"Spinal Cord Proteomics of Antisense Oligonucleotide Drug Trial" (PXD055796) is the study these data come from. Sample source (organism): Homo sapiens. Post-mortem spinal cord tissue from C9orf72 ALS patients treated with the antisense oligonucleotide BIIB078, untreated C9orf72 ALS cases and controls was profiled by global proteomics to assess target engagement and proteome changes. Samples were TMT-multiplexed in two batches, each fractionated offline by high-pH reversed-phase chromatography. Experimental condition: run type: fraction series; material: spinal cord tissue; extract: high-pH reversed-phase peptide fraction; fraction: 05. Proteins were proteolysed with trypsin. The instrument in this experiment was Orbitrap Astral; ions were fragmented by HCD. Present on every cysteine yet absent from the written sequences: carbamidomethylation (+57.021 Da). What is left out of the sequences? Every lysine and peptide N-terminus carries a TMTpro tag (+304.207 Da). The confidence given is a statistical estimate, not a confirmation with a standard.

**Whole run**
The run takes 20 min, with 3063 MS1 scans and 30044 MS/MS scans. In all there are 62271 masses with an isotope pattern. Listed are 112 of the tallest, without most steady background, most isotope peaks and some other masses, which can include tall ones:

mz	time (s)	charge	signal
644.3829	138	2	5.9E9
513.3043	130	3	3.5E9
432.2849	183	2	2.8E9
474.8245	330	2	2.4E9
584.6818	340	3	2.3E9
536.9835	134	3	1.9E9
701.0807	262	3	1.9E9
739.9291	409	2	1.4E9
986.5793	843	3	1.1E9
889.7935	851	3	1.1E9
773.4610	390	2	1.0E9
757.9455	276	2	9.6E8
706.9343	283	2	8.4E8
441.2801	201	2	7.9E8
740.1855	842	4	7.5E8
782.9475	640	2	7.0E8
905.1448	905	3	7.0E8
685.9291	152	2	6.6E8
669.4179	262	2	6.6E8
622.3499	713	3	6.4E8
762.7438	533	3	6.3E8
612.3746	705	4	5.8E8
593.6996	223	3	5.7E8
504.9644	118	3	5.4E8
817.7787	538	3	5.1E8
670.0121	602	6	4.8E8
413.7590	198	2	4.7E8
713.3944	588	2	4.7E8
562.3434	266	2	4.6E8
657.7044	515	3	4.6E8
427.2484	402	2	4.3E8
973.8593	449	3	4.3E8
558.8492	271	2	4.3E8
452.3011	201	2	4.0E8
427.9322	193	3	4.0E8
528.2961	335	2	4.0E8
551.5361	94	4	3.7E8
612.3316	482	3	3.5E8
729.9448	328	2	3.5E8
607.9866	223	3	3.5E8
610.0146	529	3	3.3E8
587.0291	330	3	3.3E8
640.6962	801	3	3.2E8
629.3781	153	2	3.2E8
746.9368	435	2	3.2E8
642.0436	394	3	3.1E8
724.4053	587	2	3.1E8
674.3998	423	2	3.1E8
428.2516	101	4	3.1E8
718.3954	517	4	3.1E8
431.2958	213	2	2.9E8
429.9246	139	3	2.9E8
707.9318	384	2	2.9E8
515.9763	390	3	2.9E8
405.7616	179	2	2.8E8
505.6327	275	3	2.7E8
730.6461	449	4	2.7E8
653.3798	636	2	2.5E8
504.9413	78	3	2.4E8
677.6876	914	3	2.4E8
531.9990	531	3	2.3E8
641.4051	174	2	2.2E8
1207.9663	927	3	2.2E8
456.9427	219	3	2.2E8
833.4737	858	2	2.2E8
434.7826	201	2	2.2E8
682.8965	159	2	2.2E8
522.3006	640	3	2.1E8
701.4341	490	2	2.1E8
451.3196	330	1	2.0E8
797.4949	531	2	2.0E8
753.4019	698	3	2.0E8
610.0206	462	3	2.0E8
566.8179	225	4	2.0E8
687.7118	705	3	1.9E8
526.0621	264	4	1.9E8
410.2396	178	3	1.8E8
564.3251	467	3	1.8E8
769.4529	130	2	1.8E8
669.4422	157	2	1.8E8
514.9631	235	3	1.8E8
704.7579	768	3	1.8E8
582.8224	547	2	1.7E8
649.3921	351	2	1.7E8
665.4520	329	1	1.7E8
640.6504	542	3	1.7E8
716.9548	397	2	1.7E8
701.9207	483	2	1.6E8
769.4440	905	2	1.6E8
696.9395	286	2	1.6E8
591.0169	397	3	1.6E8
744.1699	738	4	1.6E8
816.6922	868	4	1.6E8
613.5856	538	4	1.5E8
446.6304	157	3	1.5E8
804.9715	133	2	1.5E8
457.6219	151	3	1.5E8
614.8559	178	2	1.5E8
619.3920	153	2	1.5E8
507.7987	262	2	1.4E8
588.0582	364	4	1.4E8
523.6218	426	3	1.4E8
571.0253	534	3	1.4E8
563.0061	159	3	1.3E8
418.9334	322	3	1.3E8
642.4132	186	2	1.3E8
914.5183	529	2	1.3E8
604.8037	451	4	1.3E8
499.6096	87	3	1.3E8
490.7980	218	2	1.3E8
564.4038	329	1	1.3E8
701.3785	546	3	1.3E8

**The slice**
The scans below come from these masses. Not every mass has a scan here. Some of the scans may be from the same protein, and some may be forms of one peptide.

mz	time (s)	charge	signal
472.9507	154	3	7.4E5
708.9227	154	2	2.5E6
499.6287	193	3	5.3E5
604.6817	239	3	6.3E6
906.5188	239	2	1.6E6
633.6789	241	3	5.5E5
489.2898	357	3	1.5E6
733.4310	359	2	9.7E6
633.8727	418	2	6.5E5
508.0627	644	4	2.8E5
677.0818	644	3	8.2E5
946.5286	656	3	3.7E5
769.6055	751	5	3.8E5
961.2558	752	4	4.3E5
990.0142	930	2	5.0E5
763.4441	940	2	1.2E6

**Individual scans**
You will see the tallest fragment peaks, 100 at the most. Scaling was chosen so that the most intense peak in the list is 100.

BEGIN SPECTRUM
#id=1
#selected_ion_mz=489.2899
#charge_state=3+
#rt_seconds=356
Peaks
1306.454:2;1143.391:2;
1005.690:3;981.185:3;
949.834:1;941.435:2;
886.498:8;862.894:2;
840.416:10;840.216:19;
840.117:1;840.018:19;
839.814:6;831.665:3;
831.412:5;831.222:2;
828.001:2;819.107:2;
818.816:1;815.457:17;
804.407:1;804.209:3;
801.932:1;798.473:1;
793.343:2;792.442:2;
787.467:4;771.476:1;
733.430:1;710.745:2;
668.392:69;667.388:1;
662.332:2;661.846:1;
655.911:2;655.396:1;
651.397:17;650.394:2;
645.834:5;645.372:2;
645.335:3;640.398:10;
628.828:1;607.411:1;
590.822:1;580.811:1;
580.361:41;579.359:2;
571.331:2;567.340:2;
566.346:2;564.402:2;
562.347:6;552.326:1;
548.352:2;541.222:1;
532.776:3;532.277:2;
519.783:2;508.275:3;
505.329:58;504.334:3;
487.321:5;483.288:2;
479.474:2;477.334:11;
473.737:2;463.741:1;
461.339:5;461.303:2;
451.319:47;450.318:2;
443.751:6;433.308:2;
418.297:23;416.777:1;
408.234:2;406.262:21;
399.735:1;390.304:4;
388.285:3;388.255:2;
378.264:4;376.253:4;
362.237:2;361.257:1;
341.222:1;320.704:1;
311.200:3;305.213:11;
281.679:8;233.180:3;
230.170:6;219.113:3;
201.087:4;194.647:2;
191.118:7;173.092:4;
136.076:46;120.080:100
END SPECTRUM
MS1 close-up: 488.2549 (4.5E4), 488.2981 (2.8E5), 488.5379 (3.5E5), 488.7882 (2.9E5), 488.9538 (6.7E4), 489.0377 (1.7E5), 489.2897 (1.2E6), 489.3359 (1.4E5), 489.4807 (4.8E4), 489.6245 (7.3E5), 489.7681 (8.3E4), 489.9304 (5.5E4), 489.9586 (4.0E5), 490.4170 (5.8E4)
Peaks accounted for: 451.319 -> y1+; 580.361 -> y2+; 651.397 -> y3+; 798.473 -> y4+; 399.735 -> y4++; 406.262 -> b1+; 505.329 -> b2+; 668.392 -> b3+; 815.457 -> b4+; 886.498 -> b5+; 433.308 -> y1-H2O+; 562.347 -> y2-H2O+; 281.679 -> y2-H2O++; 487.321 -> b2-H2O+; 378.264 -> a1+; 477.334 -> a2+; 640.398 -> a3+; 787.467 -> a4+; 483.288 -> precursor-H2O+++; 733.430 -> precursor++; 173.092 -> internal AE-CO; 191.118 -> internal FA-CO; 201.087 -> internal AE; 219.113 -> internal FA; 120.080 -> Imm-F; 136.076 -> Imm-Y; 305.213 -> cleaved tag
Candidate peptides:
#1 TVYFAEK, high

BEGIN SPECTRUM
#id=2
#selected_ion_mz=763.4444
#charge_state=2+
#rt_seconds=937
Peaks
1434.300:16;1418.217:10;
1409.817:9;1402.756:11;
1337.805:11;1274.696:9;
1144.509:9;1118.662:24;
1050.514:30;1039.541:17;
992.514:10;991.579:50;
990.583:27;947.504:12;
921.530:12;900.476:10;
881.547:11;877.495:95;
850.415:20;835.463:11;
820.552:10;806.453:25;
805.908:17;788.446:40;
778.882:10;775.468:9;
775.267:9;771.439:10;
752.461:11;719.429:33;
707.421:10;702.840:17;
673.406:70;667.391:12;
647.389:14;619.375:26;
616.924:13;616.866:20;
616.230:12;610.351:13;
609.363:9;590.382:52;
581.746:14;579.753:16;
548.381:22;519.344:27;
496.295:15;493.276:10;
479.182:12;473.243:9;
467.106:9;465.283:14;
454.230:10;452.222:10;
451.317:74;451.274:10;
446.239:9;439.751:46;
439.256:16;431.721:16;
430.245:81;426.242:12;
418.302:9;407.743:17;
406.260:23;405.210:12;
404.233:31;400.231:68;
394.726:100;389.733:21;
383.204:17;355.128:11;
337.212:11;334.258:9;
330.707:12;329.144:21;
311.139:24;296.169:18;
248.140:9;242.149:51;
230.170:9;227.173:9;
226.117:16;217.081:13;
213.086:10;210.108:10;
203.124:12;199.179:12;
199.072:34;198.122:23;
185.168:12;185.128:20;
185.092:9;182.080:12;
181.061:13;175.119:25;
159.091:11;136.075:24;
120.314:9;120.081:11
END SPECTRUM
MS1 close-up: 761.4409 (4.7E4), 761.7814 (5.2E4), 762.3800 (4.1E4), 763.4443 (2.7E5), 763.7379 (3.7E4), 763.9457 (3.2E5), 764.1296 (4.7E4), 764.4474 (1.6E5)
Peaks accounted for: 182.080 -> y1+; 406.260 -> b1+; 519.344 -> b2+; 590.382 -> b3+; 719.429 -> b4+; 806.453 -> b5+; 877.495 -> b6+; 990.583 -> b7+; 788.446 -> b5-H2O+; 136.075 -> Imm-Y
Candidate peptides:
#1 TLAESALQLLY, high

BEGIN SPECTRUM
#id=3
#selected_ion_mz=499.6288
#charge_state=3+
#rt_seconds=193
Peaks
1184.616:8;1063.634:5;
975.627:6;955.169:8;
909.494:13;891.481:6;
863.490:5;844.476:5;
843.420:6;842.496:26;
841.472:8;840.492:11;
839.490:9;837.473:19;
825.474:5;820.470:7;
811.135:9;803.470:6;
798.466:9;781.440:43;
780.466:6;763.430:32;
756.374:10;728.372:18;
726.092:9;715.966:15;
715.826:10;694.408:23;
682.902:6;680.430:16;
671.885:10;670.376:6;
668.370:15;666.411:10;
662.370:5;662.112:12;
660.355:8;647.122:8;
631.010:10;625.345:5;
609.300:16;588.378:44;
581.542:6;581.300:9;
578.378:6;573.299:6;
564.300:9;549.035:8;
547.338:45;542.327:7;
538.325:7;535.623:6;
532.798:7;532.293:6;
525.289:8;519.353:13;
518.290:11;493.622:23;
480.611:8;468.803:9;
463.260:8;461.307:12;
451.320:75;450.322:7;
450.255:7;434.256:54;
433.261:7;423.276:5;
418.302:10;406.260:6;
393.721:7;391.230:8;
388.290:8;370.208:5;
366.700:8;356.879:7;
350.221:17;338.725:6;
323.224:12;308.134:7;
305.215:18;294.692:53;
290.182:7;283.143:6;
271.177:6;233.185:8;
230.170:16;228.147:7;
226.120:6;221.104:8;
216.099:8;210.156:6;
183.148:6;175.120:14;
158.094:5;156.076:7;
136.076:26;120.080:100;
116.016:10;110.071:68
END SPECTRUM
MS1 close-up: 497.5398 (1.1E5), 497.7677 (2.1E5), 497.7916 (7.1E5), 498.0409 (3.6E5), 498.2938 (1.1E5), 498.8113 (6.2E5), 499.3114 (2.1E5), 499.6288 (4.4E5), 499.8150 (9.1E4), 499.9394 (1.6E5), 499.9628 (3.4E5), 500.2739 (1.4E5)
Peaks accounted for: 451.320 -> y1+; 588.378 -> y2+; 294.692 -> y2++; 803.470 -> y4+; 434.256 -> b1+; 547.338 -> b2+; 694.408 -> b3+; 781.440 -> b4+; 909.494 -> b5+; 393.721 -> y4-NH3++; 763.430 -> b4-H2O+; 891.481 -> b5-H2O+; 406.260 -> a1+; 666.411 -> a3+; 493.622 -> precursor-H2O+++; 216.099 -> internal SQ; 110.071 -> Imm-H; 120.080 -> Imm-F; 305.215 -> cleaved tag
Candidate peptides:
#1 ELFSQHK, high

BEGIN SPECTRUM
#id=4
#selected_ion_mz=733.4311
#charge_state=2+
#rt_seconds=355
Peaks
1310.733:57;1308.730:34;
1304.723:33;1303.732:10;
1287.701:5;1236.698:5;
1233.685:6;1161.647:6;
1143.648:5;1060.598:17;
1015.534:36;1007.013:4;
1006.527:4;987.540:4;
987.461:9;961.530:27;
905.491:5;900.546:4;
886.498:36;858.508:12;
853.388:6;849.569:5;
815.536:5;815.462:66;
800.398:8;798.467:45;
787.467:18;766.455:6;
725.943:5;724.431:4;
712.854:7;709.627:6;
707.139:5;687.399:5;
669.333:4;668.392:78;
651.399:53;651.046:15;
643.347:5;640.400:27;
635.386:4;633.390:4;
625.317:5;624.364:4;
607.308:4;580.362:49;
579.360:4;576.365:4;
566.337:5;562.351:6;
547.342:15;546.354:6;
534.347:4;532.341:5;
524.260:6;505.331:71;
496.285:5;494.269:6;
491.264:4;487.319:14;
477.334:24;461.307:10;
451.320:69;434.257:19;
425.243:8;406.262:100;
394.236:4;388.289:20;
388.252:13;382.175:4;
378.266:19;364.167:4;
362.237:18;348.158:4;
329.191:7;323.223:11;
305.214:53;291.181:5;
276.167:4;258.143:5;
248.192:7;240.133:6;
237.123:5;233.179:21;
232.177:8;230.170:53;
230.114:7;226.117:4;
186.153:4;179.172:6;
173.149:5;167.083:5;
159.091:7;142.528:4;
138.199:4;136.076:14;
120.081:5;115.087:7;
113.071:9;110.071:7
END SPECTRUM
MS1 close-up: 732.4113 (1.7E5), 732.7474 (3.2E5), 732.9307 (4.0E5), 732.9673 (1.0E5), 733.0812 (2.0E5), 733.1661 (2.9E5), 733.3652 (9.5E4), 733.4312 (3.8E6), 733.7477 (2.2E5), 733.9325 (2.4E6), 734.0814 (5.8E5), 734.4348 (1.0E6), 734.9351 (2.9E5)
Same neutral mass as scan 1, at another charge and at about the same time. Recurring here: that scan's b2+, b3+, b4+, b5+, y1+, y2+, y3+ and y4+.
Peaks accounted for: 451.320 -> y1+; 580.362 -> y2+; 651.399 -> y3+; 798.467 -> y4+; 961.530 -> y5+; 1060.598 -> y6+; 406.262 -> b1+; 505.331 -> b2+; 668.392 -> b3+; 815.462 -> b4+; 886.498 -> b5+; 1015.534 -> b6+; 562.351 -> y2-H2O+; 633.390 -> y3-H2O+; 487.319 -> b2-H2O+; 378.266 -> a1+; 477.334 -> a2+; 640.400 -> a3+; 787.467 -> a4+; 858.508 -> a5+; 987.540 -> a6+; 724.431 -> precursor-H2O++; 348.158 -> internal FAE; 382.175 -> internal YFA; 120.081 -> Imm-F; 136.076 -> Imm-Y; 305.214 -> cleaved tag
Candidate peptides:
#1 TVYFAEK, high

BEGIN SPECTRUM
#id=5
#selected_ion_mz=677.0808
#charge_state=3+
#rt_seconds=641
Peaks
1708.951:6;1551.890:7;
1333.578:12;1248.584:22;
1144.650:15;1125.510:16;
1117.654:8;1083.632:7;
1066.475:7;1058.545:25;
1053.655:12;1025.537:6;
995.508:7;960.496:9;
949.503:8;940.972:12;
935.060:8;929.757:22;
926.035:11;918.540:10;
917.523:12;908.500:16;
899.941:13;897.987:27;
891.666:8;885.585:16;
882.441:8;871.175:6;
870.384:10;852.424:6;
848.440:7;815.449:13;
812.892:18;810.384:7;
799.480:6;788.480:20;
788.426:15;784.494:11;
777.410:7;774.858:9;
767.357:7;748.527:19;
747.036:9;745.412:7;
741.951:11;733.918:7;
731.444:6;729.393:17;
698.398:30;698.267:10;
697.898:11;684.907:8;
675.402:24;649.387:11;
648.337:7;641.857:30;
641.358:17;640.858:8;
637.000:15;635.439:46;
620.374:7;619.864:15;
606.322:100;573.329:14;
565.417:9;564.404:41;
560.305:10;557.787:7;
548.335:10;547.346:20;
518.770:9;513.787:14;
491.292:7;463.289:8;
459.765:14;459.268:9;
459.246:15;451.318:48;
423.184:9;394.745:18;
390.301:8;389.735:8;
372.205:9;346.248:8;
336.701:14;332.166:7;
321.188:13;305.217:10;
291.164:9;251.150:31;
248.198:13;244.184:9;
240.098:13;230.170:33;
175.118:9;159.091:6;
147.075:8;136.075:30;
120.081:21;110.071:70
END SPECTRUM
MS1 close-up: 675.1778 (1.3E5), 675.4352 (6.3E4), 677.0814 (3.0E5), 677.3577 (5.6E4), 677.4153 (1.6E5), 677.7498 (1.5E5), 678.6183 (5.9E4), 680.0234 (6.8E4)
Peaks accounted for: 451.318 -> y1+; 564.404 -> y2+; 635.439 -> y3+; 748.527 -> y4+; 885.585 -> y5+; 741.951 -> y11++; 547.346 -> b2+; 675.402 -> b4+; 788.480 -> b5+; 917.523 -> b6+; 1144.650 -> b8+; 641.358 -> b9++; 697.898 -> b10++; 548.335 -> y7-NH3++; 390.301 -> a1+; 110.071 -> Imm-H
Candidate peptides:
#1 LEAGLEQVHLALK, high

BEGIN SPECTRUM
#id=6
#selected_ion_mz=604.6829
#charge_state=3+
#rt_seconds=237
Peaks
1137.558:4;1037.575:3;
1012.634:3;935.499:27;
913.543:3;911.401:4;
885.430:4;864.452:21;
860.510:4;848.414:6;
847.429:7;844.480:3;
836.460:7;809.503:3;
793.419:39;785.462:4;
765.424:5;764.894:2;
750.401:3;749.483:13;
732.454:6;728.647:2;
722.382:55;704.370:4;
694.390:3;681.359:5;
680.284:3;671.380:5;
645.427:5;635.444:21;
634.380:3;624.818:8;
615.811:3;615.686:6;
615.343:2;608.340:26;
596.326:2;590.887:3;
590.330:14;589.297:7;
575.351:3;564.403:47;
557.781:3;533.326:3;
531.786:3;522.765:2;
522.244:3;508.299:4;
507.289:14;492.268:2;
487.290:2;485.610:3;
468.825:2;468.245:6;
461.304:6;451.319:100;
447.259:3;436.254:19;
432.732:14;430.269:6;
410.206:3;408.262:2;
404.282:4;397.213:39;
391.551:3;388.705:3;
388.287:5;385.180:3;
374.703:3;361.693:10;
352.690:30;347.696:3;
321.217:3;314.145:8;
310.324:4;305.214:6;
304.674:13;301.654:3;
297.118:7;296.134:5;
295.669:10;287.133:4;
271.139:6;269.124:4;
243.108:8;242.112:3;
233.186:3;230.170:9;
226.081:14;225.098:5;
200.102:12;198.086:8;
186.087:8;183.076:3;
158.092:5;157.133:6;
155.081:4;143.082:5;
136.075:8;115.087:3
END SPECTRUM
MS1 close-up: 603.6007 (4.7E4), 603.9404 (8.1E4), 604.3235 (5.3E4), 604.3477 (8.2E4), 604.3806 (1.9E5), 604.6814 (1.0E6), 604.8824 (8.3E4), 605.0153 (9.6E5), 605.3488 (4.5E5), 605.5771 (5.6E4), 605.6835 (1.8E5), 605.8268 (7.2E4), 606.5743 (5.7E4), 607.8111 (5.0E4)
Peaks accounted for: 451.319 -> y1+; 564.403 -> y2+; 635.444 -> y3+; 749.483 -> y4+; 436.254 -> b1+; 507.289 -> b2+; 608.340 -> b3+; 722.382 -> b4+; 793.419 -> b5+; 864.452 -> b6+; 935.499 -> b7+; 732.454 -> y4-NH3+; 860.510 -> y5-NH3+; 590.330 -> b3-H2O+; 704.370 -> b4-H2O+; 847.429 -> b6-NH3+; 408.262 -> a1+; 694.390 -> a4+; 765.424 -> a5+; 836.460 -> a6+; 115.087 -> internal AA-CO; 143.082 -> internal AA; 158.092 -> internal NA-CO; 186.087 -> internal NA; 200.102 -> internal AQ; 243.108 -> internal QN; 269.124 -> internal ATN-H2O; 271.139 -> internal AAQ; 287.133 -> internal ATN; 314.145 -> internal AQN; 385.180 -> internal AAQN; 305.214 -> cleaved tag
Candidate peptides:
#1 MATNAAAQNAIK, high

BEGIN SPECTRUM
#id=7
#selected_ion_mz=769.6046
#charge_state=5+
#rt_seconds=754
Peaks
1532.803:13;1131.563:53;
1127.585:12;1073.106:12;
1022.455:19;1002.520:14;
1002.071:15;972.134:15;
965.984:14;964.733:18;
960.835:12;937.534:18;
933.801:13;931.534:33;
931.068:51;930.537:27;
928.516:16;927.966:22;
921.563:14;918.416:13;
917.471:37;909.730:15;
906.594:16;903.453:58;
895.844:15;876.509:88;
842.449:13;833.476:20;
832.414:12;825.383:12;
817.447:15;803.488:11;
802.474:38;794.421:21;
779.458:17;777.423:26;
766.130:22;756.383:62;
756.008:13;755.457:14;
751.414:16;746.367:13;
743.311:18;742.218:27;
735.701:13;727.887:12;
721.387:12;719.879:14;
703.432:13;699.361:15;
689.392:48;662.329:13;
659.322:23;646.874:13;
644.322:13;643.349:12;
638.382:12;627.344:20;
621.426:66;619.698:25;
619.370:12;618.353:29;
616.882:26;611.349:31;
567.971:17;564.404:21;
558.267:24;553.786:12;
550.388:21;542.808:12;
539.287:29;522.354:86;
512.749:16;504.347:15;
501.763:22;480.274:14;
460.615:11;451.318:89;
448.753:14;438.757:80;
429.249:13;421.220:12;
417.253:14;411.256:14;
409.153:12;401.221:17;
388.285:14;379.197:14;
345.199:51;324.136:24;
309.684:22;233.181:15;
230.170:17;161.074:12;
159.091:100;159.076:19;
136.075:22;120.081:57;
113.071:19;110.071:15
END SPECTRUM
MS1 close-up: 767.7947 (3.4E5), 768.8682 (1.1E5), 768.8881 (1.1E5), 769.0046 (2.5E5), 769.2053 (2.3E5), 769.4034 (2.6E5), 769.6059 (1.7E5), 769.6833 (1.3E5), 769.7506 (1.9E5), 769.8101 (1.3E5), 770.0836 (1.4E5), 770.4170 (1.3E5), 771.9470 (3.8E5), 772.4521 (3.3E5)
Peaks accounted for: 451.318 -> y1+; 522.354 -> y2+; 621.426 -> y3+; 906.594 -> y6+; 618.353 -> b3+; 689.392 -> b4+; 802.474 -> b5+; 930.537 -> b6+; 504.347 -> y2-H2O+; 1131.563 -> b8-NH3+; 931.534 -> b6+ iso1
Candidate peptides:
#1 ANQAIQM[Oxidation]ACQSLGEPGCTQAQVLSAATIVAK at M+3, medium
#2 ANQAIQMACQSLGEP[Oxidation]GCTQAQVLSAATIVAK at M+3, very low

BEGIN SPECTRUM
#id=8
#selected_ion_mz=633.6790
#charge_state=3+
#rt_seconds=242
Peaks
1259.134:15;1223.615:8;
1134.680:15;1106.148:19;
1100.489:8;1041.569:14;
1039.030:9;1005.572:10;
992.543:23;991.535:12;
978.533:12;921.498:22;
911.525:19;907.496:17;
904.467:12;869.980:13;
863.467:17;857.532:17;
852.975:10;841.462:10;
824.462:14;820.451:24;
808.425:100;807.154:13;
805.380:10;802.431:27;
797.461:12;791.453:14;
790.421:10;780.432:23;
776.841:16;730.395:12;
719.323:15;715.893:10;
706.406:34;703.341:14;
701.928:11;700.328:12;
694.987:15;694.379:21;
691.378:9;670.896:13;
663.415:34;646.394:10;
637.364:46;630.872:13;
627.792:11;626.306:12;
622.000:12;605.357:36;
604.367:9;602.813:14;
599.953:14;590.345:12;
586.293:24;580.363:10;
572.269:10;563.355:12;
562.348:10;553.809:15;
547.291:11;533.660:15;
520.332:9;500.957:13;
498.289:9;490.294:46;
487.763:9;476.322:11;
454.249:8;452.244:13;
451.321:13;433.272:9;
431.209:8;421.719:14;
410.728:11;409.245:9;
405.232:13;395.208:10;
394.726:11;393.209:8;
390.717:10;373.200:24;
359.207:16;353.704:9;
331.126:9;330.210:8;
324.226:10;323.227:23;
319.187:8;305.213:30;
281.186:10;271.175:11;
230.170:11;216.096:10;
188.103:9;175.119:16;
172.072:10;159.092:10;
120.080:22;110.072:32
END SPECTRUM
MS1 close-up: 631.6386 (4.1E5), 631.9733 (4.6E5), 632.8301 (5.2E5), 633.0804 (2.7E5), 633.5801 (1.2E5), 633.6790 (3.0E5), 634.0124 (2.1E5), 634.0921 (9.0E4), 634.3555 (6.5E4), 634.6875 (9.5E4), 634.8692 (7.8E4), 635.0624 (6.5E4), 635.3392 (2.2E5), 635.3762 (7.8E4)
Peaks accounted for: 451.321 -> y1+; 605.357 -> y3+; 706.406 -> y4+; 353.704 -> y4++; 820.451 -> y5+; 410.728 -> y5++; 921.498 -> y6+; 992.543 -> y7+; 433.272 -> b1+; 490.294 -> b2+; 637.364 -> b3+; 694.379 -> b4+; 808.425 -> b5+; 907.496 -> b6+; 978.533 -> b7+; 802.431 -> y5-H2O+; 904.467 -> y6-NH3+; 452.244 -> y6-H2O++; 487.763 -> y7-H2O++; 790.421 -> b5-H2O+; 780.432 -> a5+; 120.080 -> Imm-F; 305.213 -> cleaved tag
Candidate peptides:
#1 QGFGNVATNTD[Dehydrated]GK, medium
#2 QGFGNVATNT[Dehydrated]DGK, very low

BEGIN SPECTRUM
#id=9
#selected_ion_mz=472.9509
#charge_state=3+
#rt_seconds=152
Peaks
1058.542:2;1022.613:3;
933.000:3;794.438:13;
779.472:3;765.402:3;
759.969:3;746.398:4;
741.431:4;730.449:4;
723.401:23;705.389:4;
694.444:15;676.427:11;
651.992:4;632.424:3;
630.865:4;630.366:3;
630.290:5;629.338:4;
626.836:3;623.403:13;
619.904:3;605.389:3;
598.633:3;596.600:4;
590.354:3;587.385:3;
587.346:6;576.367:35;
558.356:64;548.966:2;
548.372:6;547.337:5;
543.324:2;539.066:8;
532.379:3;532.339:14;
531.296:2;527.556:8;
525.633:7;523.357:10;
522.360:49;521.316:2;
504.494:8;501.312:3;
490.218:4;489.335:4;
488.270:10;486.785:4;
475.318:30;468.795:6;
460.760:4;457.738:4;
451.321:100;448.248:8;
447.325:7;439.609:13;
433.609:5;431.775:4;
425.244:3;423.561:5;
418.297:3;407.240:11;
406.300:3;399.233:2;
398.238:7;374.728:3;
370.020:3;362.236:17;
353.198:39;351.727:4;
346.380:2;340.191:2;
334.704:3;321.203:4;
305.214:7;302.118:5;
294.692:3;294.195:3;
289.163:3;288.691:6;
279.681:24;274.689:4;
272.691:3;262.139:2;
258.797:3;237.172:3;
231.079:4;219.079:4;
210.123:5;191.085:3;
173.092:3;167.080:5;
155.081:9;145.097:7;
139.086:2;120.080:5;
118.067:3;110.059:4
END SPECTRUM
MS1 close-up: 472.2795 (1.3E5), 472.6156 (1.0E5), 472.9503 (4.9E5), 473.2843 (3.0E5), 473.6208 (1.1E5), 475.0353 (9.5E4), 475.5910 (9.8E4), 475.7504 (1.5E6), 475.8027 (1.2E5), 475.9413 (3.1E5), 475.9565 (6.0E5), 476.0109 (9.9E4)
Peaks accounted for: 451.321 -> y1+; 522.360 -> y2+; 623.403 -> y3+; 694.444 -> y4+; 362.236 -> b1+; 475.318 -> b2+; 576.367 -> b3+; 723.401 -> b4+; 794.438 -> b5+; 605.389 -> y3-H2O+; 676.427 -> y4-H2O+; 558.356 -> b3-H2O+; 705.389 -> b4-H2O+; 447.325 -> a2+; 548.372 -> a3+; 145.097 -> internal AT-CO; 155.081 -> internal AT-H2O; 173.092 -> internal AT; 191.085 -> internal M[Oxidation]A-CO; 219.079 -> internal M[Oxidation]A; 305.214 -> cleaved tag
Candidate peptides:
#1 GITM[Oxidation]ATAK, high

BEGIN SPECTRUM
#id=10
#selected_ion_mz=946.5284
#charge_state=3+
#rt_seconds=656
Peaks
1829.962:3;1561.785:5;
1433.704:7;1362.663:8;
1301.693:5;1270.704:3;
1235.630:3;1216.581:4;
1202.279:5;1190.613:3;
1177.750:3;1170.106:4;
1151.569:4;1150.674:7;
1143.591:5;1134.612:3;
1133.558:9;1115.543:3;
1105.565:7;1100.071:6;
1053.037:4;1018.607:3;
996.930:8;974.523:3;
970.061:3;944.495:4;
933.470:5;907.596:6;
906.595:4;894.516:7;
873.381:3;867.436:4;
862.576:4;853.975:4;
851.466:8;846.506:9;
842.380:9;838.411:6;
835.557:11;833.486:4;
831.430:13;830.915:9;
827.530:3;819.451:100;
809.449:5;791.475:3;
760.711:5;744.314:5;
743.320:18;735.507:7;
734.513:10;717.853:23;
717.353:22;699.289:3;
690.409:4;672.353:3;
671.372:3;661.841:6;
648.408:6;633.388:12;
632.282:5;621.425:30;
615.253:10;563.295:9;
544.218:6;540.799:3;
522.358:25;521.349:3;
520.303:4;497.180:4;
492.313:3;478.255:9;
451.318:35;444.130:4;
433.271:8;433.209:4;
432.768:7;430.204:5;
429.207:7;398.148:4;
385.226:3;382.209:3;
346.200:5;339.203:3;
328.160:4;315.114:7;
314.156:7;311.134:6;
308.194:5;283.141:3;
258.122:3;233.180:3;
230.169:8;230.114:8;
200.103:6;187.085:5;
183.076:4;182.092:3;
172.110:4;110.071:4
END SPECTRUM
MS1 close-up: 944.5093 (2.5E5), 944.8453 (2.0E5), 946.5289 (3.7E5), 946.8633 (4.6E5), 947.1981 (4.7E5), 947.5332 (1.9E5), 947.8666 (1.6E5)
Peaks accounted for: 451.318 -> y1+; 522.358 -> y2+; 621.425 -> y3+; 734.513 -> y4+; 835.557 -> y5+; 906.595 -> y6+; 1177.750 -> y9+; 433.271 -> b1+; 520.303 -> b2+; 633.388 -> b3+; 690.409 -> b4+; 819.451 -> b5+; 1133.558 -> b8+; 1362.663 -> b10+; 1433.704 -> b11+; 1115.543 -> b8-H2O+; 1216.581 -> b9-H2O+; 492.313 -> a2+; 1105.565 -> a8+; 230.114 -> internal SAA; 315.114 -> internal PGC; 328.160 -> internal QAQ; 429.207 -> internal TQAQ; 544.218 -> internal PGCTQ; 615.253 -> internal PGCTQA
Candidate peptides:
#1 QSLGEPGCTQAQVLSAATIVAK, high

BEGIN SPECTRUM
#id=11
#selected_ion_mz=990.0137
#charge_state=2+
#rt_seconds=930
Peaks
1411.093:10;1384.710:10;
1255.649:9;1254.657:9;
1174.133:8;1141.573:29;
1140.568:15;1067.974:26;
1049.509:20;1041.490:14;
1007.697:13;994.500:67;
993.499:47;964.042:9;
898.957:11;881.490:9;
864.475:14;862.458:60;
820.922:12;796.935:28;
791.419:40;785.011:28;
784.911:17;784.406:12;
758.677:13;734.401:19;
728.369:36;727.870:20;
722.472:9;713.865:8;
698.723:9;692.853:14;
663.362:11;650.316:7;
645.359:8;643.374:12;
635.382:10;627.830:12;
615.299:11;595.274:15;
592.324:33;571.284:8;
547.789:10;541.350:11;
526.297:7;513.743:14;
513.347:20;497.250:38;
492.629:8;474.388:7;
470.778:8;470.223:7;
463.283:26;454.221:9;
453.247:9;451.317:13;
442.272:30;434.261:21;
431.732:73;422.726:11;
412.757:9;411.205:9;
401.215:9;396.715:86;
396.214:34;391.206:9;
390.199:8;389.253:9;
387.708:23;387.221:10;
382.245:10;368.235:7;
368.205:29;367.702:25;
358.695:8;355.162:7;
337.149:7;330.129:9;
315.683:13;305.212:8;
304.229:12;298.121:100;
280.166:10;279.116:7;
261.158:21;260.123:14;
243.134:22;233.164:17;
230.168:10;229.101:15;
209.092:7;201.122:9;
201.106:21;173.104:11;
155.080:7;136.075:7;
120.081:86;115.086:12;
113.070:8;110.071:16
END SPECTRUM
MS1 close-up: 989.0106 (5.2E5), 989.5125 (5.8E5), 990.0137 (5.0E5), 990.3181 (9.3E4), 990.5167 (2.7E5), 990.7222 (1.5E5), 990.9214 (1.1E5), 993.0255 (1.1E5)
Peaks accounted for: no ion series assigned
Candidate peptides: no reliable match

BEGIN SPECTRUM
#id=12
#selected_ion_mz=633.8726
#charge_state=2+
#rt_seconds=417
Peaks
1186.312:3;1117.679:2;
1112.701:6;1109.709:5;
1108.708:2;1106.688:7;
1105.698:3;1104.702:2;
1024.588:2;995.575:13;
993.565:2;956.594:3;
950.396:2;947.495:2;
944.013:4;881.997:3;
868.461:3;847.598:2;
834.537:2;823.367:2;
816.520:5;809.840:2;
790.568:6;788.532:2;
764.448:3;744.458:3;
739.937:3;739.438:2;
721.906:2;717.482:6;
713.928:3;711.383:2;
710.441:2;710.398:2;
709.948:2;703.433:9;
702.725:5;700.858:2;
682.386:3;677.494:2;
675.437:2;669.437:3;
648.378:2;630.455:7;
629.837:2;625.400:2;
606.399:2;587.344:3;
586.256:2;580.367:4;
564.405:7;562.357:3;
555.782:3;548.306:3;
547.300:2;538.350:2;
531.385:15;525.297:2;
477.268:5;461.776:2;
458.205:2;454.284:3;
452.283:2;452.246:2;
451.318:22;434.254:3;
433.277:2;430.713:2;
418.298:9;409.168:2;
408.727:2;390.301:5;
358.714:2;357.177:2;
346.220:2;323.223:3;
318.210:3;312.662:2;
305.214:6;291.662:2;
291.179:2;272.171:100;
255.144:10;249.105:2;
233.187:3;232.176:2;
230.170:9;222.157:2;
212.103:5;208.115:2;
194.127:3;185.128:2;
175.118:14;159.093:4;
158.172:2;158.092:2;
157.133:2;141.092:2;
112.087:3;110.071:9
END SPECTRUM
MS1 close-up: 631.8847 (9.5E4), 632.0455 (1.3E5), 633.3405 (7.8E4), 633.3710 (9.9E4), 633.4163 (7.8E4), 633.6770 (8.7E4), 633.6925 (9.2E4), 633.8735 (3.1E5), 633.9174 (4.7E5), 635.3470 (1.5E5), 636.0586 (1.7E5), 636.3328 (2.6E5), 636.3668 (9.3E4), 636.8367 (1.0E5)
Peaks accounted for: 175.118 -> y1+; 272.171 -> y2+; 418.298 -> b1+; 531.385 -> b2+; 630.455 -> b3+; 717.482 -> b4+; 995.575 -> b6+; 158.092 -> y1-NH3+; 255.144 -> y2-NH3+; 390.301 -> a1+; 112.087 -> Imm-R-NH3; 305.214 -> cleaved tag
Candidate peptides:
#1 LLVSYDPR, fairly high

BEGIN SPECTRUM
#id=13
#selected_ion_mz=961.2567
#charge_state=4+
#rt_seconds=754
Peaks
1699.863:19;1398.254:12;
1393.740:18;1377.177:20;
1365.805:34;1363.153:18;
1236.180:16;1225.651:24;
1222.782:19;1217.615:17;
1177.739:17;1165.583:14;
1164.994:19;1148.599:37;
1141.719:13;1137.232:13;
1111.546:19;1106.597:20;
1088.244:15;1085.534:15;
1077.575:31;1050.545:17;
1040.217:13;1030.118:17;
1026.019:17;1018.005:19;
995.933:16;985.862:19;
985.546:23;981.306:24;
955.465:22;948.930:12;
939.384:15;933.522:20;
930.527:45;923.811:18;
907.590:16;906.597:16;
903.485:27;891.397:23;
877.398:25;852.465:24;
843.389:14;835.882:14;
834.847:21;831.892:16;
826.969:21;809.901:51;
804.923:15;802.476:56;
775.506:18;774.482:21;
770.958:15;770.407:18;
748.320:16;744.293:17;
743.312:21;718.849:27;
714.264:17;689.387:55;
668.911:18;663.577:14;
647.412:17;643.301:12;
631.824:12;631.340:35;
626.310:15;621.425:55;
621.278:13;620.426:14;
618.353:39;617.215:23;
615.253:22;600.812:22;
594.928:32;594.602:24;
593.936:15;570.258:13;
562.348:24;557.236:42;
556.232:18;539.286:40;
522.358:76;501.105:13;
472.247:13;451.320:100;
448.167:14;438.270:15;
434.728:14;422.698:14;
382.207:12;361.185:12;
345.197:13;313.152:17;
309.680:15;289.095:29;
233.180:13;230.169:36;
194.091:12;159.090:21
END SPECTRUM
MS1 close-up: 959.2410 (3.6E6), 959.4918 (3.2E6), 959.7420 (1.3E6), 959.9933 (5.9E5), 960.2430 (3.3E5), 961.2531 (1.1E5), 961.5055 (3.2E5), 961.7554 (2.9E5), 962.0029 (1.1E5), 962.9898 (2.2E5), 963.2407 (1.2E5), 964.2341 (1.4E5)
Peaks accounted for: 451.320 -> y1+; 522.358 -> y2+; 621.425 -> y3+; 906.597 -> y6+; 1177.739 -> y9+; 618.353 -> b3+; 689.387 -> b4+; 802.476 -> b5+; 930.527 -> b6+; 1077.575 -> b7+; 1148.599 -> b8+; 774.482 -> a5+; 615.253 -> internal PGCTQA
Candidate peptides:
#1 ANQAIQM[Oxidation]ACQSLGEPGCTQAQVLSAATIVAK at M+1, fairly high

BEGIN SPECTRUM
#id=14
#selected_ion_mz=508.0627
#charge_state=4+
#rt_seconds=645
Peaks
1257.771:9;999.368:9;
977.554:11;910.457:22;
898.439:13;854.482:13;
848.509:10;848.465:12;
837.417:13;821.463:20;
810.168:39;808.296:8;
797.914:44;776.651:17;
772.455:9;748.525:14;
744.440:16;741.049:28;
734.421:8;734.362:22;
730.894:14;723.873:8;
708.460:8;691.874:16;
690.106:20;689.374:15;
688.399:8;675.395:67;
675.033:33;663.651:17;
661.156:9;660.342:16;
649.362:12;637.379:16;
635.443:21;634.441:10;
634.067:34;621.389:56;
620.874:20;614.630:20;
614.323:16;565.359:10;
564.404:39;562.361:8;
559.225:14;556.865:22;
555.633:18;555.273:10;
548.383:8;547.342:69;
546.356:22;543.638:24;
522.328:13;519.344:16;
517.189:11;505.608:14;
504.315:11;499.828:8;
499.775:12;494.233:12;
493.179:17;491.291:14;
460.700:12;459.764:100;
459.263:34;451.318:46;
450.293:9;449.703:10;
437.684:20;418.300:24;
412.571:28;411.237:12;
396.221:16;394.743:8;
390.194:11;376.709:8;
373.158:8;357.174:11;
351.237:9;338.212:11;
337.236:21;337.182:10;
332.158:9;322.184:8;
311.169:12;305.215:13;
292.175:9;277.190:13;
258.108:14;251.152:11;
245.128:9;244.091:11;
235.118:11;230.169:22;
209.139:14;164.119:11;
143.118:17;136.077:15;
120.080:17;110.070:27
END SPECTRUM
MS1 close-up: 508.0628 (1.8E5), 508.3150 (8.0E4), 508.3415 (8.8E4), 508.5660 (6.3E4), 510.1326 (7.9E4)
Same neutral mass as scan 5, at another charge and at about the same time. Recurring here: that scan's b2+, b4+, y1+, y2+, y3+ and y4+.
Peaks accounted for: 451.318 -> y1+; 564.404 -> y2+; 635.443 -> y3+; 748.525 -> y4+; 556.865 -> y7++; 621.389 -> y8++; 418.300 -> b1+; 547.342 -> b2+; 675.395 -> b4+; 519.344 -> a2+; 258.108 -> internal EAG; 110.070 -> Imm-H; 305.215 -> cleaved tag
Candidate peptides:
#1 LEAGLEQVHLALK, high

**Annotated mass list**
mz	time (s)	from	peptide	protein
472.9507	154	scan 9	GITM[Oxidation]ATAK	TLN1 (or a close relative)
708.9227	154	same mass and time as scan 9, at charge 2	GITM[Oxidation]ATAK	TLN1 (or a close relative)
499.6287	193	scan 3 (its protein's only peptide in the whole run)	ELFSQHK	SLFN5 (rests on one peptide)
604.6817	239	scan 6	MATNAAAQNAIK	TLN1
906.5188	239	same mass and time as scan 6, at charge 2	MATNAAAQNAIK	TLN1
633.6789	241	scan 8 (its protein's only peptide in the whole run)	QGFGNVATNTD[Dehydrated]GK (site uncertain)	FGB (rests on one peptide)
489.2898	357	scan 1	TVYFAEK	CRIP2
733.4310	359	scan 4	TVYFAEK	CRIP2
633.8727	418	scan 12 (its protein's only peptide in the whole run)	LLVSYDPR	GLRB (rests on one peptide)
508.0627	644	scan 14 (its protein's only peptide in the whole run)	LEAGLEQVHLALK	DYSF (rests on one peptide)
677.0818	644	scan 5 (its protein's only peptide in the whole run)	LEAGLEQVHLALK	DYSF (rests on one peptide)
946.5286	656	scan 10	QSLGEPGCTQAQVLSAATIVAK	TLN1
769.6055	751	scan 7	ANQAIQM[Oxidation]ACQSLGEPGCTQAQVLSAATIVAK at M+3 (uncertain)	TLN1, if the peptide is right
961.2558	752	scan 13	ANQAIQM[Oxidation]ACQSLGEPGCTQAQVLSAATIVAK at M+1	TLN1
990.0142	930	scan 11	unknown	-
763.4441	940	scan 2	TLAESALQLLY	TLN1

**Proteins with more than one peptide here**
- Scans 2, 6, 9, 10 and 13: 5 peptides of Talin-1 (TLN1, Q9Y490). These scans cover residues 899-910, 1470-1500, 1767-1777 and 2181-2188 of its 2541 residues. 1 of the peptides could also come from a close relative. Scan 7 may belong here too.